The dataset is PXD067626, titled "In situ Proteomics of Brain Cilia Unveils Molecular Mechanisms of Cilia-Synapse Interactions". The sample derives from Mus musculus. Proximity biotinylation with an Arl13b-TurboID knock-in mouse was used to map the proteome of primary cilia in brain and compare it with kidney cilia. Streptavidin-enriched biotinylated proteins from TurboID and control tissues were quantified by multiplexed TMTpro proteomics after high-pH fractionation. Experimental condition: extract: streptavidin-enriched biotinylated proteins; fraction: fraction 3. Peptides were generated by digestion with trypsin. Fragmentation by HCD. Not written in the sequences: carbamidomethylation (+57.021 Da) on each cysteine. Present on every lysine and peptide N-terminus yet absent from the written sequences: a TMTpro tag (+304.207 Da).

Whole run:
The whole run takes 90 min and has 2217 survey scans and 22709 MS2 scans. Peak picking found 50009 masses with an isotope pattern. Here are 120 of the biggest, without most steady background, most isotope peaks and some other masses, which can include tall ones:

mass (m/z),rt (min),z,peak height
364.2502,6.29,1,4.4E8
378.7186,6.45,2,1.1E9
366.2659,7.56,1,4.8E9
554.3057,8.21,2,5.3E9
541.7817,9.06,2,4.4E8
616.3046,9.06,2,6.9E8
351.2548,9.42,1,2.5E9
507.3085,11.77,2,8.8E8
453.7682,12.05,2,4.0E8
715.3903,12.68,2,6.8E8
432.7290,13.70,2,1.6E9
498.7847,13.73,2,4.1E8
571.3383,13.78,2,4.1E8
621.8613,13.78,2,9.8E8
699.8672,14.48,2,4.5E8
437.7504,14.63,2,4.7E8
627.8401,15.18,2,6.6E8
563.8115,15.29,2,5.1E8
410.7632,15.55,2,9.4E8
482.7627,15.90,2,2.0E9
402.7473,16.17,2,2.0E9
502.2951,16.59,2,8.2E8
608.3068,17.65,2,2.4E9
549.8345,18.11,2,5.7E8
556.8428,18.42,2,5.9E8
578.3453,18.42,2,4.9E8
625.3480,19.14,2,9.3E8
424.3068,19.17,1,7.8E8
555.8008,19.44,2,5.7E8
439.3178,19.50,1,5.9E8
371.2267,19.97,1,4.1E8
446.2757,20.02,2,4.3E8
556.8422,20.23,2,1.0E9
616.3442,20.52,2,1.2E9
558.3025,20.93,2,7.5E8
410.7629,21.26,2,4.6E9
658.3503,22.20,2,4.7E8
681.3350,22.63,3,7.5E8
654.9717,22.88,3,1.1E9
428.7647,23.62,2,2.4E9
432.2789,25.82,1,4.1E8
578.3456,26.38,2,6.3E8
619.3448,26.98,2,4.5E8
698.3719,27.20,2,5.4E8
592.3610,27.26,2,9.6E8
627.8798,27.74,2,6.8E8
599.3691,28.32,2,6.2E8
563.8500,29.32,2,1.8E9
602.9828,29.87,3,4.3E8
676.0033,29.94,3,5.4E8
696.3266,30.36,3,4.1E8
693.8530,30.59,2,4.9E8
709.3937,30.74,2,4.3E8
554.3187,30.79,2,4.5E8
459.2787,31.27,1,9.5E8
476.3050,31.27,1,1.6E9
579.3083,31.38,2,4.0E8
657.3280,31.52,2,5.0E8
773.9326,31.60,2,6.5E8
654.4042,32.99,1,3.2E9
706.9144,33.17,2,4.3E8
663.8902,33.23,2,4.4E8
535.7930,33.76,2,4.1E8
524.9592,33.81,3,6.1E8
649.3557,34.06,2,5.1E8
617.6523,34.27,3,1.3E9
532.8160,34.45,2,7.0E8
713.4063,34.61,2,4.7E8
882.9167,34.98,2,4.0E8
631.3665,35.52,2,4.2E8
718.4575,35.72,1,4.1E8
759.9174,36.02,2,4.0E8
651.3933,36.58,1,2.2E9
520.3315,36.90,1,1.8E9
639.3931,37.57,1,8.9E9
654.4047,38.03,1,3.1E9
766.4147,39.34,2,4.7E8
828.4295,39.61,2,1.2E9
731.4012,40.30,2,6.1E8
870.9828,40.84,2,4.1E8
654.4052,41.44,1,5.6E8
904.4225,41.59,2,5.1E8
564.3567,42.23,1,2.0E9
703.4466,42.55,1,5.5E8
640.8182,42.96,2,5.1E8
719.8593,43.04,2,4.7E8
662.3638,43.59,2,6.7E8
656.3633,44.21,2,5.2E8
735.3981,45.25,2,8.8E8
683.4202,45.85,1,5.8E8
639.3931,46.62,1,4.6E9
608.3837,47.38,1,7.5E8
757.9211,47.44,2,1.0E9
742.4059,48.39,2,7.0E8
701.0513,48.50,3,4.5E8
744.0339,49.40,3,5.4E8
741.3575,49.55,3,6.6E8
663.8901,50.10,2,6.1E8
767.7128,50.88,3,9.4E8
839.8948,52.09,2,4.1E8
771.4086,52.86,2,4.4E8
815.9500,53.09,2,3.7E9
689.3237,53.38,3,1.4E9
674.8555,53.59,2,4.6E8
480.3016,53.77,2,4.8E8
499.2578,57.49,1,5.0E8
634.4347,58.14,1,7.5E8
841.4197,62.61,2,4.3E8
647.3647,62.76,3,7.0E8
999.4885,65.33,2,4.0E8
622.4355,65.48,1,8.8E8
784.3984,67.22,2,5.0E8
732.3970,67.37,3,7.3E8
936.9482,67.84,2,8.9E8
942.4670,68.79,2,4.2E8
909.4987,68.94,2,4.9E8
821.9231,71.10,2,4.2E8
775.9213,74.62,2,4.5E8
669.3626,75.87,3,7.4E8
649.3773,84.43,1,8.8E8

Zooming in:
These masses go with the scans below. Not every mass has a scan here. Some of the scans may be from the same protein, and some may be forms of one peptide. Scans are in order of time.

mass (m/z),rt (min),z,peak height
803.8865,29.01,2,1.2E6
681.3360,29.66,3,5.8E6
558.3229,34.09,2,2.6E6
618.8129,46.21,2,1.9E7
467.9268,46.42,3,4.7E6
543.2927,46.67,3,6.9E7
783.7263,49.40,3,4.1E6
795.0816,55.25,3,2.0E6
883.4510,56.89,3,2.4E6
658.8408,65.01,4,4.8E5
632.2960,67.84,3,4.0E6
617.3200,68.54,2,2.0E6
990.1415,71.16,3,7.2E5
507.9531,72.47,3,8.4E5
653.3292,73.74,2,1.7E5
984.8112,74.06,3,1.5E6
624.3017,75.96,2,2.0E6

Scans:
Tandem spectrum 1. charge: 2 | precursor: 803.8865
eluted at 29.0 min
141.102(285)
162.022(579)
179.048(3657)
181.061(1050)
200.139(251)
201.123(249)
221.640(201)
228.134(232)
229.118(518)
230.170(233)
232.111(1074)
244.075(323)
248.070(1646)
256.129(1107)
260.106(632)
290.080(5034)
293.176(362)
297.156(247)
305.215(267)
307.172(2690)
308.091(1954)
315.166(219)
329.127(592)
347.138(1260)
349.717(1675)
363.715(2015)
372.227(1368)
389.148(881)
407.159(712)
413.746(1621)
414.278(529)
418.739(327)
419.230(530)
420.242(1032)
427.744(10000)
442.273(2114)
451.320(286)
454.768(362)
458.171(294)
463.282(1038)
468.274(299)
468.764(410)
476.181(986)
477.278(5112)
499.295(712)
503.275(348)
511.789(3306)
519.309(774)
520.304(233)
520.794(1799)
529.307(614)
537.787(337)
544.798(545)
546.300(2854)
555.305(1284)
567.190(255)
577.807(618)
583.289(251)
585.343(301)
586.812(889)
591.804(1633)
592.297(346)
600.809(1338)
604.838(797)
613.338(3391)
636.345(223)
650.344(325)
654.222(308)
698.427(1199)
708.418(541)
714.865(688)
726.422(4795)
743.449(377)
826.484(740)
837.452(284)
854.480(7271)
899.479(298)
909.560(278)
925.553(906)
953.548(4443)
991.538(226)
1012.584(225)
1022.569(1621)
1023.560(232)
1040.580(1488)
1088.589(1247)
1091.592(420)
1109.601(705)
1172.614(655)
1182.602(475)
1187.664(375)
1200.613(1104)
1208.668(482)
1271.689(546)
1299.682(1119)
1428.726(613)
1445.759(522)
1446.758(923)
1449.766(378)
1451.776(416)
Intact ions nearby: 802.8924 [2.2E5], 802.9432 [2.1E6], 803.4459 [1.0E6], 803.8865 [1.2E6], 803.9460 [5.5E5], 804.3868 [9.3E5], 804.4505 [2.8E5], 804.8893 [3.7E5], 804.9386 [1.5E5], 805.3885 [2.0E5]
Identified fragments: y(1) 179.048 | y(2) 308.091 | y(3) 407.159 | y(4) 567.190 | y(5) 654.222 | b(1) 442.273 | b(2) 499.295 | b(3) 613.338 | b(4) 726.422 | b(5) 854.480 | b(5)++ 427.744 | b(6) 953.548 | b(6)++ 477.278 | b(7) 1040.580 | b(7)++ 520.794 | b(8) 1200.613 | b(8)++ 600.809 | b(9) 1299.682 | b(9)++ 650.344 | b(10) 1428.726 | b(10)++ 714.865 | y(2)-H2O 290.080 | y(3)-H2O 389.148 | b(4)-H2O 708.418 | b(5)-NH3 837.452 | b(5)-H2O++ 418.739 | b(5)-NH3++ 419.230 | b(6)-H2O++ 468.274 | b(6)-NH3++ 468.764 | b(7)-H2O 1022.569 | b(7)-NH3 1023.560 | b(7)-H2O++ 511.789 | b(8)-H2O 1182.602 | b(8)-H2O++ 591.804 | b(8)-NH3++ 592.297 | a(1) 414.278 | a(3) 585.343 | a(4) 698.427 | a(5) 826.484 | a(6) 925.553 | a(7) 1012.584 | a(8) 1172.614 | a(9) 1271.689 | int(NI-CO) 200.139 | int(VE-CO) 201.123 | int(NI) 228.134 | int(VE) 229.118 | int(CV-CO) 232.111 | int(SC) 248.070 | int(CV) 260.106 | int(QVS-H2O) 297.156 | int(QVS) 315.166 | int(VSC-H2O) 329.127 | int(VSC) 347.138 | int(SCVE) 476.181 | tag ion 305.215
Best match: HGNIQVSCVEC 99%

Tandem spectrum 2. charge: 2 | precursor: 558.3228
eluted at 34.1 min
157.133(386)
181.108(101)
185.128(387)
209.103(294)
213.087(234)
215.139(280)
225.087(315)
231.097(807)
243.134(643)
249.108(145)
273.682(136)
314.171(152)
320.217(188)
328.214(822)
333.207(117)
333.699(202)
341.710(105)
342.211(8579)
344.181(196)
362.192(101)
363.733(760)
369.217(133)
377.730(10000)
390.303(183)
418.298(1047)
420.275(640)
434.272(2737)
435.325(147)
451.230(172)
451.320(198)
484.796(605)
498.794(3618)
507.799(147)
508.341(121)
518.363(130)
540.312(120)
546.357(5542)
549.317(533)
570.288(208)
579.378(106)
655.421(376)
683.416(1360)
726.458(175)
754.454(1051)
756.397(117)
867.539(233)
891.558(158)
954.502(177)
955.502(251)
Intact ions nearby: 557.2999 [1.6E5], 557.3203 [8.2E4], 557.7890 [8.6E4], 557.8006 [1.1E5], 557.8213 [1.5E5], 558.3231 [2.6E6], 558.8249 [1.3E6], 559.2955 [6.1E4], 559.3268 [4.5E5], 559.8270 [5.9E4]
Identified fragments: y(2) 249.108 | y(3) 362.192 | y(5) 570.288 | b(1) 418.298 | b(2) 546.357 | b(3) 683.416 | b(4) 754.454 | b(4)++ 377.730 | b(5) 867.539 | b(5)++ 434.272 | b(6)++ 498.794 | y(2)-H2O 231.097 | y(3)-H2O 344.181 | b(4)-NH3++ 369.217 | a(1) 390.303 | a(2) 518.363 | a(3) 655.421 | a(4) 726.458 | precursor-H2O++ 549.317 | int(AL-CO) 157.133 | int(HA-CO) 181.108 | int(AL) 185.128 | int(HA) 209.103 | int(LE-CO) 215.139 | int(LE) 243.134 | int(ALE) 314.171 | int(HALE) 451.230
Best match: IQHALET 98%

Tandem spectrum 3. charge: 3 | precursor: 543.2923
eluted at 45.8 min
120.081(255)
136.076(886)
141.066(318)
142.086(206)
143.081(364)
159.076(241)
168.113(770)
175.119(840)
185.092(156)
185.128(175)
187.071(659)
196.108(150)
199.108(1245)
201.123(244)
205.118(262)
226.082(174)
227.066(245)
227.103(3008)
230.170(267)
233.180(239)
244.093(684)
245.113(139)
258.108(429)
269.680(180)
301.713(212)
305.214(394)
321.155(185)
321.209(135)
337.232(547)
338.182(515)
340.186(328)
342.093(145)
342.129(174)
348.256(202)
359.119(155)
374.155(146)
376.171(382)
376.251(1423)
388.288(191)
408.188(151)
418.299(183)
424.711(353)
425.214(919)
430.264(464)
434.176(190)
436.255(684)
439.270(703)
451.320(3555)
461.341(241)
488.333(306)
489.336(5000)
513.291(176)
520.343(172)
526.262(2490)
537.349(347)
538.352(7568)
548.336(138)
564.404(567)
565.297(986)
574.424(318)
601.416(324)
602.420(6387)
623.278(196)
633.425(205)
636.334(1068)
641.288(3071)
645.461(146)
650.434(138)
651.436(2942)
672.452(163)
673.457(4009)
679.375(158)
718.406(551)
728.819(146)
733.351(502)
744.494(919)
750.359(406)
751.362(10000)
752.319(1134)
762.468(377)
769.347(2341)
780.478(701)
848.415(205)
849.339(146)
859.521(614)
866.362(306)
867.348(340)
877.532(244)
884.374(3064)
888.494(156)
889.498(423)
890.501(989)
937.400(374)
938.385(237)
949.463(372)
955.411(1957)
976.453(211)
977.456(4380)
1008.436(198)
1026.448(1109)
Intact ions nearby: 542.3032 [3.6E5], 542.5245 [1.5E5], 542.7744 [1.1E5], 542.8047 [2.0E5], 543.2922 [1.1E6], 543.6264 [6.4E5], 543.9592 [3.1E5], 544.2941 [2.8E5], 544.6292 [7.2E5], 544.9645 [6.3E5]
Identified fragments: y(1) 175.119 | y(2) 338.182 | y(3) 425.214 | y(4) 526.262 | y(5) 641.288 | y(6) 769.347 | y(7) 884.374 | y(8) 955.411 | y(9) 1026.448 | b(1) 376.251 | b(2) 489.336 | b(3) 602.420 | b(4) 673.457 | b(5) 744.494 | b(6) 859.521 | y(2)-NH3 321.155 | y(3)-NH3 408.188 | y(5)-H2O 623.278 | y(6)-NH3 752.319 | y(6)-H2O++ 376.171 | y(7)-H2O 866.362 | y(7)-NH3 867.348 | y(7)-NH3++ 434.176 | y(8)-H2O 937.400 | y(8)-NH3 938.385 | y(9)-H2O 1008.436 | a(1) 348.256 | a(2) 461.341 | a(3) 574.424 | a(4) 645.461 | int(AA) 143.081 | int(AD-CO) 159.076 | int(LA) 185.128 | int(AD) 187.071 | int(DQ) 244.093 | int(AAD) 258.108 | int(DQD) 359.119 | immonium Y 136.076 | tag ion 305.214
Best match: ALLAADQDTSYR 99%

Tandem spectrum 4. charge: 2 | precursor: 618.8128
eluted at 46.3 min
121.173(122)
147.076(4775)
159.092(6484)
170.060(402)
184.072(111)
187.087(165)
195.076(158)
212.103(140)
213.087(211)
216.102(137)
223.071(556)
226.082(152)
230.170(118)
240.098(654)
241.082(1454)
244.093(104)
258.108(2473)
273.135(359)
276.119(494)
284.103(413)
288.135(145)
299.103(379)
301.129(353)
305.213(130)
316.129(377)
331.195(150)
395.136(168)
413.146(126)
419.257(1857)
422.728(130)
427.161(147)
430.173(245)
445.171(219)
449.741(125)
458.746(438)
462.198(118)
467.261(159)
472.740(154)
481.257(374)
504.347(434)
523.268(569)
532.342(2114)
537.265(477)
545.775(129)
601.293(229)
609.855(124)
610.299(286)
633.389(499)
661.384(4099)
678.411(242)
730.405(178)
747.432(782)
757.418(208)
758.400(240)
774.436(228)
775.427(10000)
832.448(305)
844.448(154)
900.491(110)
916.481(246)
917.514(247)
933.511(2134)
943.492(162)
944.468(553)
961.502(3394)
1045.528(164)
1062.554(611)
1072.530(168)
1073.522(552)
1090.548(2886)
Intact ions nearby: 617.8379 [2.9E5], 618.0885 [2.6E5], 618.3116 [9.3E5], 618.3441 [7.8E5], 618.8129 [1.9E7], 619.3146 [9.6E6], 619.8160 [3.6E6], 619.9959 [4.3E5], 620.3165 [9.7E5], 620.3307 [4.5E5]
Identified fragments: y(1) 147.076 | y(2) 276.119 | y(3) 462.198 | b(1) 419.257 | b(2) 532.342 | b(3) 661.384 | b(4) 775.427 | b(5) 961.502 | b(6) 1090.548 | y(2)-H2O 258.108 | y(3)-NH3 445.171 | b(4)-H2O 757.418 | b(4)-NH3 758.400 | b(5)-H2O 943.492 | b(6)-H2O 1072.530 | b(6)-NH3 1073.522 | a(2) 504.347 | a(3) 633.389 | a(4) 747.432 | a(5) 933.511 | a(6) 1062.554 | precursor-NH3++ 610.299 | int(EN-H2O) 226.082 | int(EN) 244.093 | int(NW-CO) 273.135 | int(WE-CO) 288.135 | int(NW) 301.129 | int(WE) 316.129 | int(ENW) 430.173 | immonium W 159.092 | tag ion 305.213
Best match: NLENWEQ 99%

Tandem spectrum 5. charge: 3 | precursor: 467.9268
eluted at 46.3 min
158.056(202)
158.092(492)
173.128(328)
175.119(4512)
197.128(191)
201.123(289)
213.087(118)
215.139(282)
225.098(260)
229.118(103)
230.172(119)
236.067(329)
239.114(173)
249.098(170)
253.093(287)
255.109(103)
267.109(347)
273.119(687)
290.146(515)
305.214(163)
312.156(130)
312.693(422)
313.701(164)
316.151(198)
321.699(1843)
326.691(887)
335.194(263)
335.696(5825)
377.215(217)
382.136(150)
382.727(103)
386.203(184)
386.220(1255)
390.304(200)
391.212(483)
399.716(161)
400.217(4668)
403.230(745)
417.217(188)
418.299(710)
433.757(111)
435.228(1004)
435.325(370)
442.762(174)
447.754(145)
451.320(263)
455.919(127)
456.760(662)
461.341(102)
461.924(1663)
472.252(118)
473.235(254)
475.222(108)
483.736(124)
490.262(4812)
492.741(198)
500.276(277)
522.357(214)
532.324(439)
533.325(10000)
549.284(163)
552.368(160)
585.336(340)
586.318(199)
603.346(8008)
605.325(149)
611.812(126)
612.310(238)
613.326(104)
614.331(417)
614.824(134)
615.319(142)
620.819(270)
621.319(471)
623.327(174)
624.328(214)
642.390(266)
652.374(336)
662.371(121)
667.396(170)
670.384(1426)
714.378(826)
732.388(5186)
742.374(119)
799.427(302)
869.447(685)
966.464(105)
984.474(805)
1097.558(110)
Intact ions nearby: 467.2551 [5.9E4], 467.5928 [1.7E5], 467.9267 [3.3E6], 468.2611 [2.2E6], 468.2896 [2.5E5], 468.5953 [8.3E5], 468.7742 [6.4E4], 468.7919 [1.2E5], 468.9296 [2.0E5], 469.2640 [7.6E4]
Identified fragments: y(1) 175.119 | y(2) 290.146 | y(3) 403.230 | y(4) 490.262 | y(5) 603.346 | y(6) 732.388 | y(7) 869.447 | y(7)++ 435.228 | y(8) 984.474 | y(8)++ 492.741 | b(1) 418.299 | b(2) 533.325 | b(3) 670.384 | b(3)++ 335.696 | b(4) 799.427 | b(4)++ 400.217 | b(5)++ 456.760 | b(6)++ 500.276 | b(8)++ 614.331 | y(1)-NH3 158.092 | y(2)-NH3 273.119 | y(3)-NH3 386.203 | y(4)-H2O 472.252 | y(4)-NH3 473.235 | y(5)-H2O 585.336 | y(5)-NH3 586.318 | y(6)-H2O 714.378 | y(8)-H2O 966.464 | y(8)-H2O++ 483.736 | b(3)-H2O 652.374 | b(3)-H2O++ 326.691 | b(4)-H2O++ 391.212 | b(5)-H2O++ 447.754 | b(8)-H2O++ 605.325 | a(1) 390.304 | a(3) 642.390 | precursor-H2O+++ 461.924 | int(LS-CO) 173.128 | int(LS) 201.123 | int(DH-CO) 225.098 | int(LD) 229.118 | int(HE-CO) 239.114 | int(HE-H2O) 249.098 | int(DH) 253.093 | int(HE) 267.109 | int(SLD) 316.151 | int(DHE) 382.136 | tag ion 305.214
Best match: LDHELSLDR 99%

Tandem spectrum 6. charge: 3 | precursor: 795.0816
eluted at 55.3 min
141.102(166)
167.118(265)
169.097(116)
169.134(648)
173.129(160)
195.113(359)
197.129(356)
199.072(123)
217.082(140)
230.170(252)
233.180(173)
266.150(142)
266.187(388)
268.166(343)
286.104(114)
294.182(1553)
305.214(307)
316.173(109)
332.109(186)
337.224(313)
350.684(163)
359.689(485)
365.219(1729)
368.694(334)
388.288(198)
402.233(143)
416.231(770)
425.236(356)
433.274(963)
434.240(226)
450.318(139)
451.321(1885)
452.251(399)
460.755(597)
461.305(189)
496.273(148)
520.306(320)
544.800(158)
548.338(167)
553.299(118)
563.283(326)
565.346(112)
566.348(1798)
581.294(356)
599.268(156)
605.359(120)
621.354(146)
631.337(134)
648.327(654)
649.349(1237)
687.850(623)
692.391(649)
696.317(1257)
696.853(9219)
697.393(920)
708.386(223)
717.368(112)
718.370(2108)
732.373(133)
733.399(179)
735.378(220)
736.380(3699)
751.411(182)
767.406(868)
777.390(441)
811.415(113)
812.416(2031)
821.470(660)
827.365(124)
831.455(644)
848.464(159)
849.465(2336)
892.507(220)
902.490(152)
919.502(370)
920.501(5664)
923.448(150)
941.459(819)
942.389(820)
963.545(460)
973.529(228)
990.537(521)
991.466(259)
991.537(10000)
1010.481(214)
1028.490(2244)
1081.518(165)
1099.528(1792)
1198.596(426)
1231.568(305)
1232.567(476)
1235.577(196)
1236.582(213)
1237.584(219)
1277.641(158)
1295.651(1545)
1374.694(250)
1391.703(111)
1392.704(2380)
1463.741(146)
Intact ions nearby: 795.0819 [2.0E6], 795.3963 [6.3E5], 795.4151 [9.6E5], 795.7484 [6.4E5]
Identified fragments: y(1) 451.321 | y(2) 566.348 | y(3) 697.393 | y(4) 812.416 | y(5) 941.459 | y(6) 1028.490 | y(7) 1099.528 | y(8) 1198.596 | y(9) 1295.651 | y(9)++ 648.327 | y(10) 1392.704 | y(10)++ 696.853 | y(11) 1463.741 | y(11)++ 732.373 | b(1) 433.274 | b(2) 520.306 | b(3) 649.349 | b(4) 736.380 | b(5) 849.465 | b(6) 920.501 | b(7) 991.537 | y(2)-H2O 548.338 | y(5)-H2O 923.448 | y(6)-H2O 1010.481 | y(7)-H2O 1081.518 | y(9)-H2O 1277.641 | y(10)-H2O 1374.694 | y(10)-H2O++ 687.850 | b(3)-H2O 631.337 | b(4)-H2O 718.370 | b(5)-H2O 831.455 | b(6)-H2O 902.490 | b(7)-H2O 973.529 | a(3) 621.354 | a(4) 708.386 | a(5) 821.470 | a(6) 892.507 | a(7) 963.545 | int(AP-CO) 141.102 | int(PP-CO) 167.118 | int(AP) 169.097 | int(PV-CO) 169.134 | int(PP) 195.113 | int(PV) 197.129 | int(SE-H2O) 199.072 | int(SE) 217.082 | int(APP) 266.150 | int(PVA) 268.166 | int(PPV) 294.182 | int(SED) 332.109 | int(APPV) 365.219 | int(PPVAS) 452.251 | int(PPVASE) 581.294 | int(PVASED) 599.268 | tag ion 305.214
Best match: QSESIAAPPVASEDMDK 99%

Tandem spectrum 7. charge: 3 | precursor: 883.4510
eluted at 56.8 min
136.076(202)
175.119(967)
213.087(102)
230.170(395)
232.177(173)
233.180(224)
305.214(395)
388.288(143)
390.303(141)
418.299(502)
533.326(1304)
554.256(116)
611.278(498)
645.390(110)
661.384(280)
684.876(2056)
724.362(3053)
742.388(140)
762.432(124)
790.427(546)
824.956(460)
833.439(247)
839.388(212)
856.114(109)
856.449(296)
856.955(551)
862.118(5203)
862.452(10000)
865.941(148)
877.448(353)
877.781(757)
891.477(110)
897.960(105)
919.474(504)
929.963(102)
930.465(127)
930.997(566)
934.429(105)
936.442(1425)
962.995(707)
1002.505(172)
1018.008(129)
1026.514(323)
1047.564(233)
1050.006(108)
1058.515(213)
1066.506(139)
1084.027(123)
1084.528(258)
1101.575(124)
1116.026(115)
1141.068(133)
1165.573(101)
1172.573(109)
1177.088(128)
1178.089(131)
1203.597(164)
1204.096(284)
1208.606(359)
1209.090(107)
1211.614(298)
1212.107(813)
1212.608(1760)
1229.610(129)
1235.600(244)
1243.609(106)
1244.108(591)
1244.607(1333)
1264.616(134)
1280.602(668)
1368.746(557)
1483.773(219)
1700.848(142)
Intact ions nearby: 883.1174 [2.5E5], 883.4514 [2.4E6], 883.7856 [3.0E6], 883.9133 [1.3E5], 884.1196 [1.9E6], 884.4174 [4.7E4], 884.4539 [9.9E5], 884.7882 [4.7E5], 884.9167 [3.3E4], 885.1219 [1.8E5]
Identified fragments: y(1) 175.119 | y(4) 554.256 | y(5) 611.278 | y(6) 724.362 | y(7) 839.388 | y(8) 936.442 | y(9) 1368.746 | y(9)++ 684.876 | y(10) 1483.773 | y(10)++ 742.388 | y(13)++ 929.963 | y(15)++ 1058.515 | y(16)++ 1116.026 | b(1) 418.299 | b(2) 533.326 | b(3) 661.384 | b(4) 790.427 | b(5) 919.474 | b(6) 1066.506 | b(7) 1165.573 | b(8) 1280.602 | b(9)++ 856.955 | b(11)++ 962.995 | y(13)-CH4SO++ 897.960 | y(15)-CH4SO++ 1026.514 | y(15)-NH3++ 1050.006 | y(16)-CH4SO++ 1084.027 | b(6)-CH4SO 1002.505 | b(7)-CH4SO 1101.575 | a(1) 390.303 | a(4) 762.432 | a(5) 891.477 | precursor-CH4SO+++ 862.118 | precursor-H2O+++ 877.448 | precursor-NH3+++ 877.781 | int(DKP) 645.390 | immonium Y 136.076 | tag ion 305.214 | precursor-CH4SO+++ M+1 862.452 | y(13)++ M+1 930.465 | y(16)-CH4SO++ M+1 1084.528
Best match: LDQEEM[Oxidation]VDKPDIGSYER 99%

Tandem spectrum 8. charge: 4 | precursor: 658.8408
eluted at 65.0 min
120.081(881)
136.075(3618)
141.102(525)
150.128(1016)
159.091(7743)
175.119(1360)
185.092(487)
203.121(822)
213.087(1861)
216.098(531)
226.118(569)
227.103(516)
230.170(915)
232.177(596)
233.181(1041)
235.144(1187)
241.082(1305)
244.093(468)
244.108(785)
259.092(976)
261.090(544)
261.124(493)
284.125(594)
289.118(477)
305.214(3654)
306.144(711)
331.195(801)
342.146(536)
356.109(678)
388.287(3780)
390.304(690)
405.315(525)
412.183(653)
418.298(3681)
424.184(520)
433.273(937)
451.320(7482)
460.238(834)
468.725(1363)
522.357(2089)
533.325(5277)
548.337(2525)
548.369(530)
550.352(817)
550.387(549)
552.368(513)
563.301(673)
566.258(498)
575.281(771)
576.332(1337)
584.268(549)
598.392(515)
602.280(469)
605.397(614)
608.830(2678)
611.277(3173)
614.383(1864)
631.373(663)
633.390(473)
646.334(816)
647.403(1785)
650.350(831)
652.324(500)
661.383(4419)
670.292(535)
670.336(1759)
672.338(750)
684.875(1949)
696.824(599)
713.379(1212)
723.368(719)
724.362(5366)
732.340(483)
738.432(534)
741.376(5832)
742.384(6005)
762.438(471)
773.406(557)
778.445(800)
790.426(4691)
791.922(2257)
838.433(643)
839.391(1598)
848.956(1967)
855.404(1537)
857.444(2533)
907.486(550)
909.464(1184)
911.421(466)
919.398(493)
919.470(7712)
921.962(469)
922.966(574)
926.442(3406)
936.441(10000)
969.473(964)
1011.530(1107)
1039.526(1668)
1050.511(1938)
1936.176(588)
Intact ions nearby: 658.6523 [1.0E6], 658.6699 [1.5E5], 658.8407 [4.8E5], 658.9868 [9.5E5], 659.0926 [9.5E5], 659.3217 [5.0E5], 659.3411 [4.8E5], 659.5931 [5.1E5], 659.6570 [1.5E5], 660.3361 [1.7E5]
Against scan 7, the neutral mass is about 16.00 Da lighter. Recurring here: scan 7's b(5), y(1), y(5), y(6), y(7), y(8), y(9)++ and y(10)++. Moved by the same mass, divided by the ion's charge: scan 7's b(6) to 1050.511, b(9)++ to 848.956, y(13)++ to 921.962.
Identified fragments: y(1) 175.119 | y(5) 611.277 | y(5)++ 306.144 | y(6) 724.362 | y(7) 839.391 | y(8) 936.441 | y(8)++ 468.725 | y(9)++ 684.875 | y(10)++ 742.384 | y(11)++ 791.922 | y(12)++ 857.444 | y(13)++ 921.962 | b(1) 418.298 | b(2) 533.325 | b(3) 661.383 | b(4) 790.426 | b(5) 919.470 | b(6) 1050.511 | b(9)++ 848.956 | b(12)++ 1011.530 | b(4)-NH3 773.406 | a(1) 390.304 | a(3) 633.390 | int(PD-CO) 185.092 | int(PD) 213.087 | int(DQ-CO) 216.098 | int(EE-H2O) 241.082 | int(DQ) 244.093 | int(EE) 259.092 | int(EM) 261.090 | int(DK) 548.337 | int(VDK) 647.403 | int(MVDK) 778.445 | immonium Y 136.075 | tag ion 305.214
Best match: LDQEEMVDKPDIGSYER 99%

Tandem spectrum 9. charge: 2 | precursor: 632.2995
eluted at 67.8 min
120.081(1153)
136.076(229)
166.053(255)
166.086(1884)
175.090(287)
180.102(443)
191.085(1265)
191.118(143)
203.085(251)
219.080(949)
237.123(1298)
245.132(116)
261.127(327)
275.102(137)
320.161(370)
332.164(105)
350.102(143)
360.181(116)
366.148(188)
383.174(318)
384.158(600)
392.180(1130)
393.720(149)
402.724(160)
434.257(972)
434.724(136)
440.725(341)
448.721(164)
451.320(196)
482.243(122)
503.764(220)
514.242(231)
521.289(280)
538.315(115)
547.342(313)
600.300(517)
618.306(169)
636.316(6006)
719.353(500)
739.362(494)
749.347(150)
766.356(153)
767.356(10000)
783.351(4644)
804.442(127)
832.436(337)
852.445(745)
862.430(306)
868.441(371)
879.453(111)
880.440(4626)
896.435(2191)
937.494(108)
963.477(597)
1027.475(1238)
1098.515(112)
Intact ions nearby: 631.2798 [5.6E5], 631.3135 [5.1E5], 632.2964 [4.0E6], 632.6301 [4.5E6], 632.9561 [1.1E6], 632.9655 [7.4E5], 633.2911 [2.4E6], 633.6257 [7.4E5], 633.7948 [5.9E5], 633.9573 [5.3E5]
Identified fragments: y(1) 166.086 | y(2) 237.123 | y(3) 384.158 | b(1) 434.257 | b(2) 521.289 | b(3) 636.316 | b(4) 767.356 | b(5) 880.440 | b(6) 1027.475 | b(7) 1098.515 | y(3)-CH4SO 320.161 | y(3)-H2O 366.148 | b(3)-H2O 618.306 | b(4)-H2O 749.347 | b(5)-H2O 862.430 | b(6)-CH4SO 963.477 | a(4) 739.362 | a(5) 852.445 | precursor-CH4SO++ 600.300 | int(M[Oxidation]A-CO) 191.085 | int(M[Oxidation]A) 219.080 | int(MI) 245.132 | int(IM[Oxidation]) 261.127 | int(IM[Oxidation]A) 332.164 | immonium F 120.081
Best match: ESDMIM[Oxidation]AF 99%

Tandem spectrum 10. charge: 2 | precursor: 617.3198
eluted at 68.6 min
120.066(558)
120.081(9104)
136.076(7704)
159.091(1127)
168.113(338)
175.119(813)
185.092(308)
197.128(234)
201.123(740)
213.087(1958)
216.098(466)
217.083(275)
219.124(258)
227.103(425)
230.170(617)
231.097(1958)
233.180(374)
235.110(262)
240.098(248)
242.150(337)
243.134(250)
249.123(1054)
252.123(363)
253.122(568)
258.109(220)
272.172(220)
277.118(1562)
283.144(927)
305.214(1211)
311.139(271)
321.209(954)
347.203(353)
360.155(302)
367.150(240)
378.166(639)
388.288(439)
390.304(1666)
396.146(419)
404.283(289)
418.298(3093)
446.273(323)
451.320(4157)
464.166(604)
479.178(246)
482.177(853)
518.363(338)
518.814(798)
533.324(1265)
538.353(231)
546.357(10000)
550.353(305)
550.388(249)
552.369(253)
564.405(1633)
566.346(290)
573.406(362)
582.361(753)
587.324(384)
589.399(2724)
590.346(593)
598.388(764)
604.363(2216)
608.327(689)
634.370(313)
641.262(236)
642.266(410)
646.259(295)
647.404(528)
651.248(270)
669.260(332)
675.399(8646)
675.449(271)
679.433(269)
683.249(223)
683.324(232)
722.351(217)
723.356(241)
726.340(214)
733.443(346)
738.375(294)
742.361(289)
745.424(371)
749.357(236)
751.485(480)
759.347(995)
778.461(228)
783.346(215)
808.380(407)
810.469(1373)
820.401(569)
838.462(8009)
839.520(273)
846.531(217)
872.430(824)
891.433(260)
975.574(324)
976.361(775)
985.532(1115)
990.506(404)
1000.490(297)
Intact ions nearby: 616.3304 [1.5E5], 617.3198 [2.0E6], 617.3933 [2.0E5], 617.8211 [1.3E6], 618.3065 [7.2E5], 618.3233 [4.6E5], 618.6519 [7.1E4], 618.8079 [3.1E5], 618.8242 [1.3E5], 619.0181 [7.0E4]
Identified fragments: y(1) 120.066 | b(1) 418.298 | b(2) 533.324 | b(3) 604.363 | b(4) 675.399 | b(5) 838.462 | b(6) 985.532 | y(2)-H2O 231.097 | y(3)-H2O 378.166 | a(1) 390.304 | a(4) 647.404 | a(5) 810.469 | int(AY) 235.110 | int(FE-CO) 249.123 | int(DAA) 258.109 | int(FE) 277.118 | int(YF-CO) 283.144 | int(YF) 311.139 | immonium F 120.081 | immonium Y 136.076 | tag ion 305.214
Best match: IDAAYFET 99%

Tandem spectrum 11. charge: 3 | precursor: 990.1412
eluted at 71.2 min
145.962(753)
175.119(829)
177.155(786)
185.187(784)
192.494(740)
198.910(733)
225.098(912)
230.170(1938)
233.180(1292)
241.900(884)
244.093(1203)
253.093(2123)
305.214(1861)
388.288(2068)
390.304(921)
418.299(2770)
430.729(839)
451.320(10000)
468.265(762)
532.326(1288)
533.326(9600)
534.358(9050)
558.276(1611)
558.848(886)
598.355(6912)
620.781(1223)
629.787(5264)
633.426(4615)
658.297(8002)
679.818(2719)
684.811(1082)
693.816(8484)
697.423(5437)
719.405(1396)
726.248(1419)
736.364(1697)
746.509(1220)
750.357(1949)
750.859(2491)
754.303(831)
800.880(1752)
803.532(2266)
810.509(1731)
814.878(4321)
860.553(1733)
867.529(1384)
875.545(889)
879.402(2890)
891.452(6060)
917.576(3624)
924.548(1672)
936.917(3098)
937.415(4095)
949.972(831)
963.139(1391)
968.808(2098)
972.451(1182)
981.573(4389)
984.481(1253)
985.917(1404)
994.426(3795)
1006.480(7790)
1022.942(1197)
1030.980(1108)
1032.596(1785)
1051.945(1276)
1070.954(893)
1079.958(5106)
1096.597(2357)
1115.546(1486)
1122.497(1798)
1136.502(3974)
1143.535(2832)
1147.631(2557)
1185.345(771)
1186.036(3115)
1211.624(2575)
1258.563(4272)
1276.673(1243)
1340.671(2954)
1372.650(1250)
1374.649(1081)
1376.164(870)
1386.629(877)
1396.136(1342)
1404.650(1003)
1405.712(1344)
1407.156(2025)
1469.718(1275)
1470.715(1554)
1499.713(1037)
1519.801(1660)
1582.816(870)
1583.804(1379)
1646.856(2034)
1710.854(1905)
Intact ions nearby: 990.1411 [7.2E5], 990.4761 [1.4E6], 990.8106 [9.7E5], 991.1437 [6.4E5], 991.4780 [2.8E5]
Identified fragments: y(1) 451.320 | y(2) 598.355 | y(3) 697.423 | y(4) 810.509 | y(5) 867.529 | y(6) 924.548 | y(7) 981.573 | y(8) 1096.597 | y(9) 1211.624 | y(10) 1340.671 | y(11) 1469.718 | y(14) 1710.854 | b(1) 418.299 | b(2) 533.326 | b(3) 719.405 | b(5) 891.452 | b(6) 1006.480 | b(7) 1143.535 | b(8) 1258.563 | b(8)++ 629.787 | b(9)++ 658.297 | b(10) 1386.629 | b(10)++ 693.816 | b(11) 1499.713 | b(11)++ 750.357 | b(12)++ 814.878 | b(13)++ 879.402 | b(14)++ 936.917 | b(15)++ 994.426 | b(16)++ 1022.942 | b(18)++ 1079.958 | b(19)++ 1136.502 | b(20)++ 1186.036 | y(2)-CH4SO 534.358 | y(3)-CH4SO 633.426 | y(4)-CH4SO 746.509 | y(5)-CH4SO 803.532 | y(6)-CH4SO 860.553 | y(7)-CH4SO 917.576 | y(8)-CH4SO 1032.596 | y(9)-CH4SO 1147.631 | y(10)-CH4SO 1276.673 | y(11)-CH4SO 1405.712 | y(14)-CH4SO 1646.856 | y(17)-NH3++ 1030.980 | b(8)-H2O++ 620.781 | b(10)-H2O++ 684.811 | b(18)-H2O++ 1070.954 | a(1) 390.304 | a(7) 1115.546 | precursor-CH4SO+++ 968.808 | int(DH-CO) 225.098 | int(DGA) 244.093 | int(DH) 253.093 | tag ion 305.214 | b(11)++ M+1 750.859 | b(14)++ M+1 937.415 | y(11) M+1 1470.715
Best match: LDWGDDHDGALEEDDGGGLVM[Oxidation]K 99%

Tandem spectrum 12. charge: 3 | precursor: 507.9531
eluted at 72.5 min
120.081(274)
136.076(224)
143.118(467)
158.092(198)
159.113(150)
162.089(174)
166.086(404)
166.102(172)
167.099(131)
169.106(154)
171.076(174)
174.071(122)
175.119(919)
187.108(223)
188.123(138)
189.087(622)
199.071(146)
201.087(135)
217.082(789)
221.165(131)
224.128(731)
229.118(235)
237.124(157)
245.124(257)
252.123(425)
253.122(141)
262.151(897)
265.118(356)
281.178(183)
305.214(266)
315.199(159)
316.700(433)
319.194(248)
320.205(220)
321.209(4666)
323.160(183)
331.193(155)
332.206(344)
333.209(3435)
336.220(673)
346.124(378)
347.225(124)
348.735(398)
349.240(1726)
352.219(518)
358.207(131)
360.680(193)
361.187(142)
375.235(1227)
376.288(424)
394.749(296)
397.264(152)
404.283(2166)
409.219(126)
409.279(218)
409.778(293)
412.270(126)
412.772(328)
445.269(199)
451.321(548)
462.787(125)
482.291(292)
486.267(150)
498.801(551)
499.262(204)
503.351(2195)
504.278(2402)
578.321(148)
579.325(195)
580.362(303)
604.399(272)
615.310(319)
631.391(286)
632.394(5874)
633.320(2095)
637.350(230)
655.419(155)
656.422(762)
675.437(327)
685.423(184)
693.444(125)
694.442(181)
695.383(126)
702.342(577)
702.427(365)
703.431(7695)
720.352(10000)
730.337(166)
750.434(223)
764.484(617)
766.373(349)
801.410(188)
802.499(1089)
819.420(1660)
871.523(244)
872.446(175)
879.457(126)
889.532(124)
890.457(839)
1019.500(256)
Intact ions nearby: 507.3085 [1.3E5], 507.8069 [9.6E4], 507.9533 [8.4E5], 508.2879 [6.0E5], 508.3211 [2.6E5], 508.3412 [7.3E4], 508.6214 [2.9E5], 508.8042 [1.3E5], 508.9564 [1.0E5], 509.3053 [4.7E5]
Identified fragments: y(1) 175.119 | y(2) 262.151 | y(3) 375.235 | y(3)++ 188.123 | y(4) 504.278 | y(5) 633.320 | y(6) 720.352 | y(6)++ 360.680 | y(7) 819.420 | y(8) 890.457 | y(9) 1019.500 | b(1) 404.283 | b(2) 503.351 | b(3) 632.394 | b(4) 703.431 | b(5) 802.499 | b(6) 889.532 | y(1)-NH3 158.092 | y(2)-NH3 245.124 | y(3)-NH3 358.207 | y(4)-H2O 486.267 | y(5)-H2O 615.310 | y(6)-H2O 702.342 | y(7)-H2O 801.410 | y(8)-H2O 872.446 | b(4)-H2O 685.423 | b(6)-H2O 871.523 | a(1) 376.288 | a(3) 604.399 | a(4) 675.437 | int(VS-CO) 159.113 | int(VS) 187.108 | int(SE-CO) 189.087 | int(SE-H2O) 199.071 | int(EA) 201.087 | int(SE) 217.082 | int(VE) 229.118 | int(SEE) 346.124 | tag ion 305.214
Best match: VVEAVSEELSR 99%

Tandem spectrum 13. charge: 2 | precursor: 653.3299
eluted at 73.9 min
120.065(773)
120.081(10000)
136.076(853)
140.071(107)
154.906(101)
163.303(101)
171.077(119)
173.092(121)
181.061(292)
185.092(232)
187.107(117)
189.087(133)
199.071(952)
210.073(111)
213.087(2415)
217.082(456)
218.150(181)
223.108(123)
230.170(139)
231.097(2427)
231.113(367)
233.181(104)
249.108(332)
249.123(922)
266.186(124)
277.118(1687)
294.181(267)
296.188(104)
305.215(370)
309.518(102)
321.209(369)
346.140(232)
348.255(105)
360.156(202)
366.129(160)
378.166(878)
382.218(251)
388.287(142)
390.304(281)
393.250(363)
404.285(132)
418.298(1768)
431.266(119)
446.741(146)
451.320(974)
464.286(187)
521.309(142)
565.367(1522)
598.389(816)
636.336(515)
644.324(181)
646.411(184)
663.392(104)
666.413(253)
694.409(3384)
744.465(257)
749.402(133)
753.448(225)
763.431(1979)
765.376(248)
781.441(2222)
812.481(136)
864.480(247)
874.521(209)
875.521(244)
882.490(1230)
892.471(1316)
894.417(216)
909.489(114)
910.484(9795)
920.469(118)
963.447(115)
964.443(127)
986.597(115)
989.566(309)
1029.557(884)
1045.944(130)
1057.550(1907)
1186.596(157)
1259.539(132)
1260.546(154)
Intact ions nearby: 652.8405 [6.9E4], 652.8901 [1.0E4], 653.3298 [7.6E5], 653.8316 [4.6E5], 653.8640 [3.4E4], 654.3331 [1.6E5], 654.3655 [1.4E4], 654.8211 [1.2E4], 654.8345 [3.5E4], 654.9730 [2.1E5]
Identified fragments: y(1) 120.065 | y(2) 249.108 | b(1) 418.298 | b(2) 565.367 | b(3) 694.409 | b(4) 781.441 | b(5) 910.484 | b(6) 1057.550 | b(7) 1186.596 | y(2)-H2O 231.097 | y(3)-H2O 378.166 | b(4)-H2O 763.431 | b(5)-H2O 892.471 | a(1) 390.304 | a(3) 666.413 | a(4) 753.448 | a(5) 882.490 | a(6) 1029.557 | precursor-H2O++ 644.324 | int(ES-CO) 189.087 | int(ES-H2O) 199.071 | int(ES) 217.082 | int(FE-CO) 249.123 | int(FE) 277.118 | immonium F 120.081 | tag ion 305.215
Best match: LFESEFET 99%

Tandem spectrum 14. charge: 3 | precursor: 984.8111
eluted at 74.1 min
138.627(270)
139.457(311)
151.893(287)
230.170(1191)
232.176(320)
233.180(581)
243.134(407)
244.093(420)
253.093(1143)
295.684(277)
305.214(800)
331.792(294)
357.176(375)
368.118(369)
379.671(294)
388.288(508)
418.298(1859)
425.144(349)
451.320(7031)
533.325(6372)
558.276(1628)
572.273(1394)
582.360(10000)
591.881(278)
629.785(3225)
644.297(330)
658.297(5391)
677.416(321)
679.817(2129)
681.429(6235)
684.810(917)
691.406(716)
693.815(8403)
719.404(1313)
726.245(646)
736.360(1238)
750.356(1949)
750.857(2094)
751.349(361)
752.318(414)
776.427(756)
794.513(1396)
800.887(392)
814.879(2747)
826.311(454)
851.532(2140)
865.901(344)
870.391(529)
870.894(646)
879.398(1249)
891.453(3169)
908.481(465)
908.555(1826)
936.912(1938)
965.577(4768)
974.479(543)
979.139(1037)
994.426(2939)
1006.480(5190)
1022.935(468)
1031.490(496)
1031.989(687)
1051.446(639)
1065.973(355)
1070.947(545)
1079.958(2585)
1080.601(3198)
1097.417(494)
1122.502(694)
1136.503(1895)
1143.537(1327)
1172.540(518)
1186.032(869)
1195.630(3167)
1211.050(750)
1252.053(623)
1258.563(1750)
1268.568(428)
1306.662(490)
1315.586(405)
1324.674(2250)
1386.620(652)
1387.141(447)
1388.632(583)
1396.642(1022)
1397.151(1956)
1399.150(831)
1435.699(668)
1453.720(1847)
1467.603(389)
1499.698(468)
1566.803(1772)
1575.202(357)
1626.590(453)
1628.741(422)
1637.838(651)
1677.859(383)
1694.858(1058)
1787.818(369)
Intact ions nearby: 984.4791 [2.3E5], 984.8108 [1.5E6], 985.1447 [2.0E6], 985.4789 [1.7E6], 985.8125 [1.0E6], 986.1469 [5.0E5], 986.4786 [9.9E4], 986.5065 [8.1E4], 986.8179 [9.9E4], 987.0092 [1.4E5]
Relative to scan 11, the neutral mass is about 15.99 Da lighter. Shared peaks include scan 11's b(13)++, b(14)++, b(15)++, b(16)++, b(18)++, b(19)++, b(20)++ and y(1). Shifted by that mass: that scan's y(2) to 582.360, y(3) to 681.429, y(4) to 794.513, y(5) to 851.532, y(6) to 908.555.
Identified fragments: y(1) 451.320 | y(2) 582.360 | y(3) 681.429 | y(4) 794.513 | y(5) 851.532 | y(6) 908.555 | y(7) 965.577 | y(8) 1080.601 | y(9) 1195.630 | y(10) 1324.674 | y(11) 1453.720 | y(12) 1566.803 | y(13) 1637.838 | y(14) 1694.858 | y(17)++ 1031.490 | b(1) 418.298 | b(2) 533.325 | b(3) 719.404 | b(4) 776.427 | b(5) 891.453 | b(6) 1006.480 | b(7) 1143.537 | b(7)++ 572.273 | b(8) 1258.563 | b(8)++ 629.785 | b(9) 1315.586 | b(9)++ 658.297 | b(10) 1386.620 | b(10)++ 693.815 | b(11) 1499.698 | b(11)++ 750.356 | b(12) 1628.741 | b(12)++ 814.879 | b(13)++ 879.398 | b(14)++ 936.912 | b(15)++ 994.426 | b(16)++ 1022.935 | b(17)++ 1051.446 | b(18)++ 1079.958 | b(19)++ 1136.503 | b(20)++ 1186.032 | y(10)-H2O 1306.662 | y(11)-H2O 1435.699 | b(10)-H2O++ 684.810 | b(13)-H2O++ 870.391 | b(18)-H2O++ 1070.947 | a(3) 691.406 | precursor-NH3+++ 979.139 | int(LE) 243.134 | int(DGA) 244.093 | int(DH) 253.093 | int(DGAL) 357.176 | int(DDH) 368.118 | int(GDDH) 425.144 | tag ion 305.214 | b(11)++ M+1 750.857 | b(13)-H2O++ M+1 870.894 | y(17)++ M+1 1031.989
Best match: LDWGDDHDGALEEDDGGGLVMK 99%

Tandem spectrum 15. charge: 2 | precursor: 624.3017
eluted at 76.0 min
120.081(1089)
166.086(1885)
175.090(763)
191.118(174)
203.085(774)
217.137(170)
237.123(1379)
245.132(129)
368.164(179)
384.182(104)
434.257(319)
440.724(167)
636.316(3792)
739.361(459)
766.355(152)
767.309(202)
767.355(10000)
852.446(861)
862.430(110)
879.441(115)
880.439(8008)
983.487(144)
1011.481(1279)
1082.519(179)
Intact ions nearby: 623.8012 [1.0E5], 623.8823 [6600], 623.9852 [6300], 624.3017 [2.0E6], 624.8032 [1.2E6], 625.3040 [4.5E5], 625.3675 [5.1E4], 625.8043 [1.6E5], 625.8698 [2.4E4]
Relative to scan 9, this peptide measures about 16.00 Da lighter. Recurring here: that scan's b(1), b(3), b(4), b(5), y(1) and y(2). Shifted by that mass: scan 9's b(6) to 1011.481, b(7) to 1082.519, y(3) to 368.164.
Identified fragments: y(1) 166.086 | y(2) 237.123 | y(3) 368.164 | b(1) 434.257 | b(3) 636.316 | b(4) 767.355 | b(5) 880.439 | b(6) 1011.481 | b(7) 1082.519 | b(5)-H2O 862.430 | a(4) 739.361 | a(5) 852.446 | a(6) 983.487 | int(MA-CO) 175.090 | int(MA) 203.085 | int(MI-CO) 217.137 | int(MI) 245.132 | immonium F 120.081
Best match: ESDMIMAF 99%

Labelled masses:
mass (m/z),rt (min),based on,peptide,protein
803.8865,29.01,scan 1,HGNIQVSCVEC,Dmxl2
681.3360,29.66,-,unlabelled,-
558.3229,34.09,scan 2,IQHALET,Dmxl2
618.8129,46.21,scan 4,NLENWEQ,Dmxl2
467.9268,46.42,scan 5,LDHELSLDR,Dmxl2
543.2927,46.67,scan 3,ALLAADQDTSYR,Dmxl2
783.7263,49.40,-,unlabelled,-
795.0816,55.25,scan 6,QSESIAAPPVASEDMDK,Dmxl2
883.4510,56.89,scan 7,LDQEEM[Oxidation]VDKPDIGSYER,Dmxl2
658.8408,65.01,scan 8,LDQEEMVDKPDIGSYER,Dmxl2
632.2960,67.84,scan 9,ESDMIM[Oxidation]AF,Dmxl2
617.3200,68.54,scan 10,IDAAYFET,Tubgcp3
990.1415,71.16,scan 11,LDWGDDHDGALEEDDGGGLVM[Oxidation]K,Dmxl2
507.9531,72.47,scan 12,VVEAVSEELSR,Exoc2
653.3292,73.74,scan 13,LFESEFET,Dmxl2
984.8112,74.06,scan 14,LDWGDDHDGALEEDDGGGLVMK,Dmxl2
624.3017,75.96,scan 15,ESDMIMAF,Dmxl2

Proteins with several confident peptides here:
- Scans 1, 2, 3, 4, 5, 6, 7, 8, 9, 11, 13, 14 and 15: 10 peptides of DmX-like protein 2 (Dmxl2, Q8BPN8). These scans cover residues 55-65, 305-311, 446-454, 1432-1443, 1756-1763, 1975-1996, 2105-2121, 2393-2409, 2545-2551 and 2655-2662 of its 3032 residues.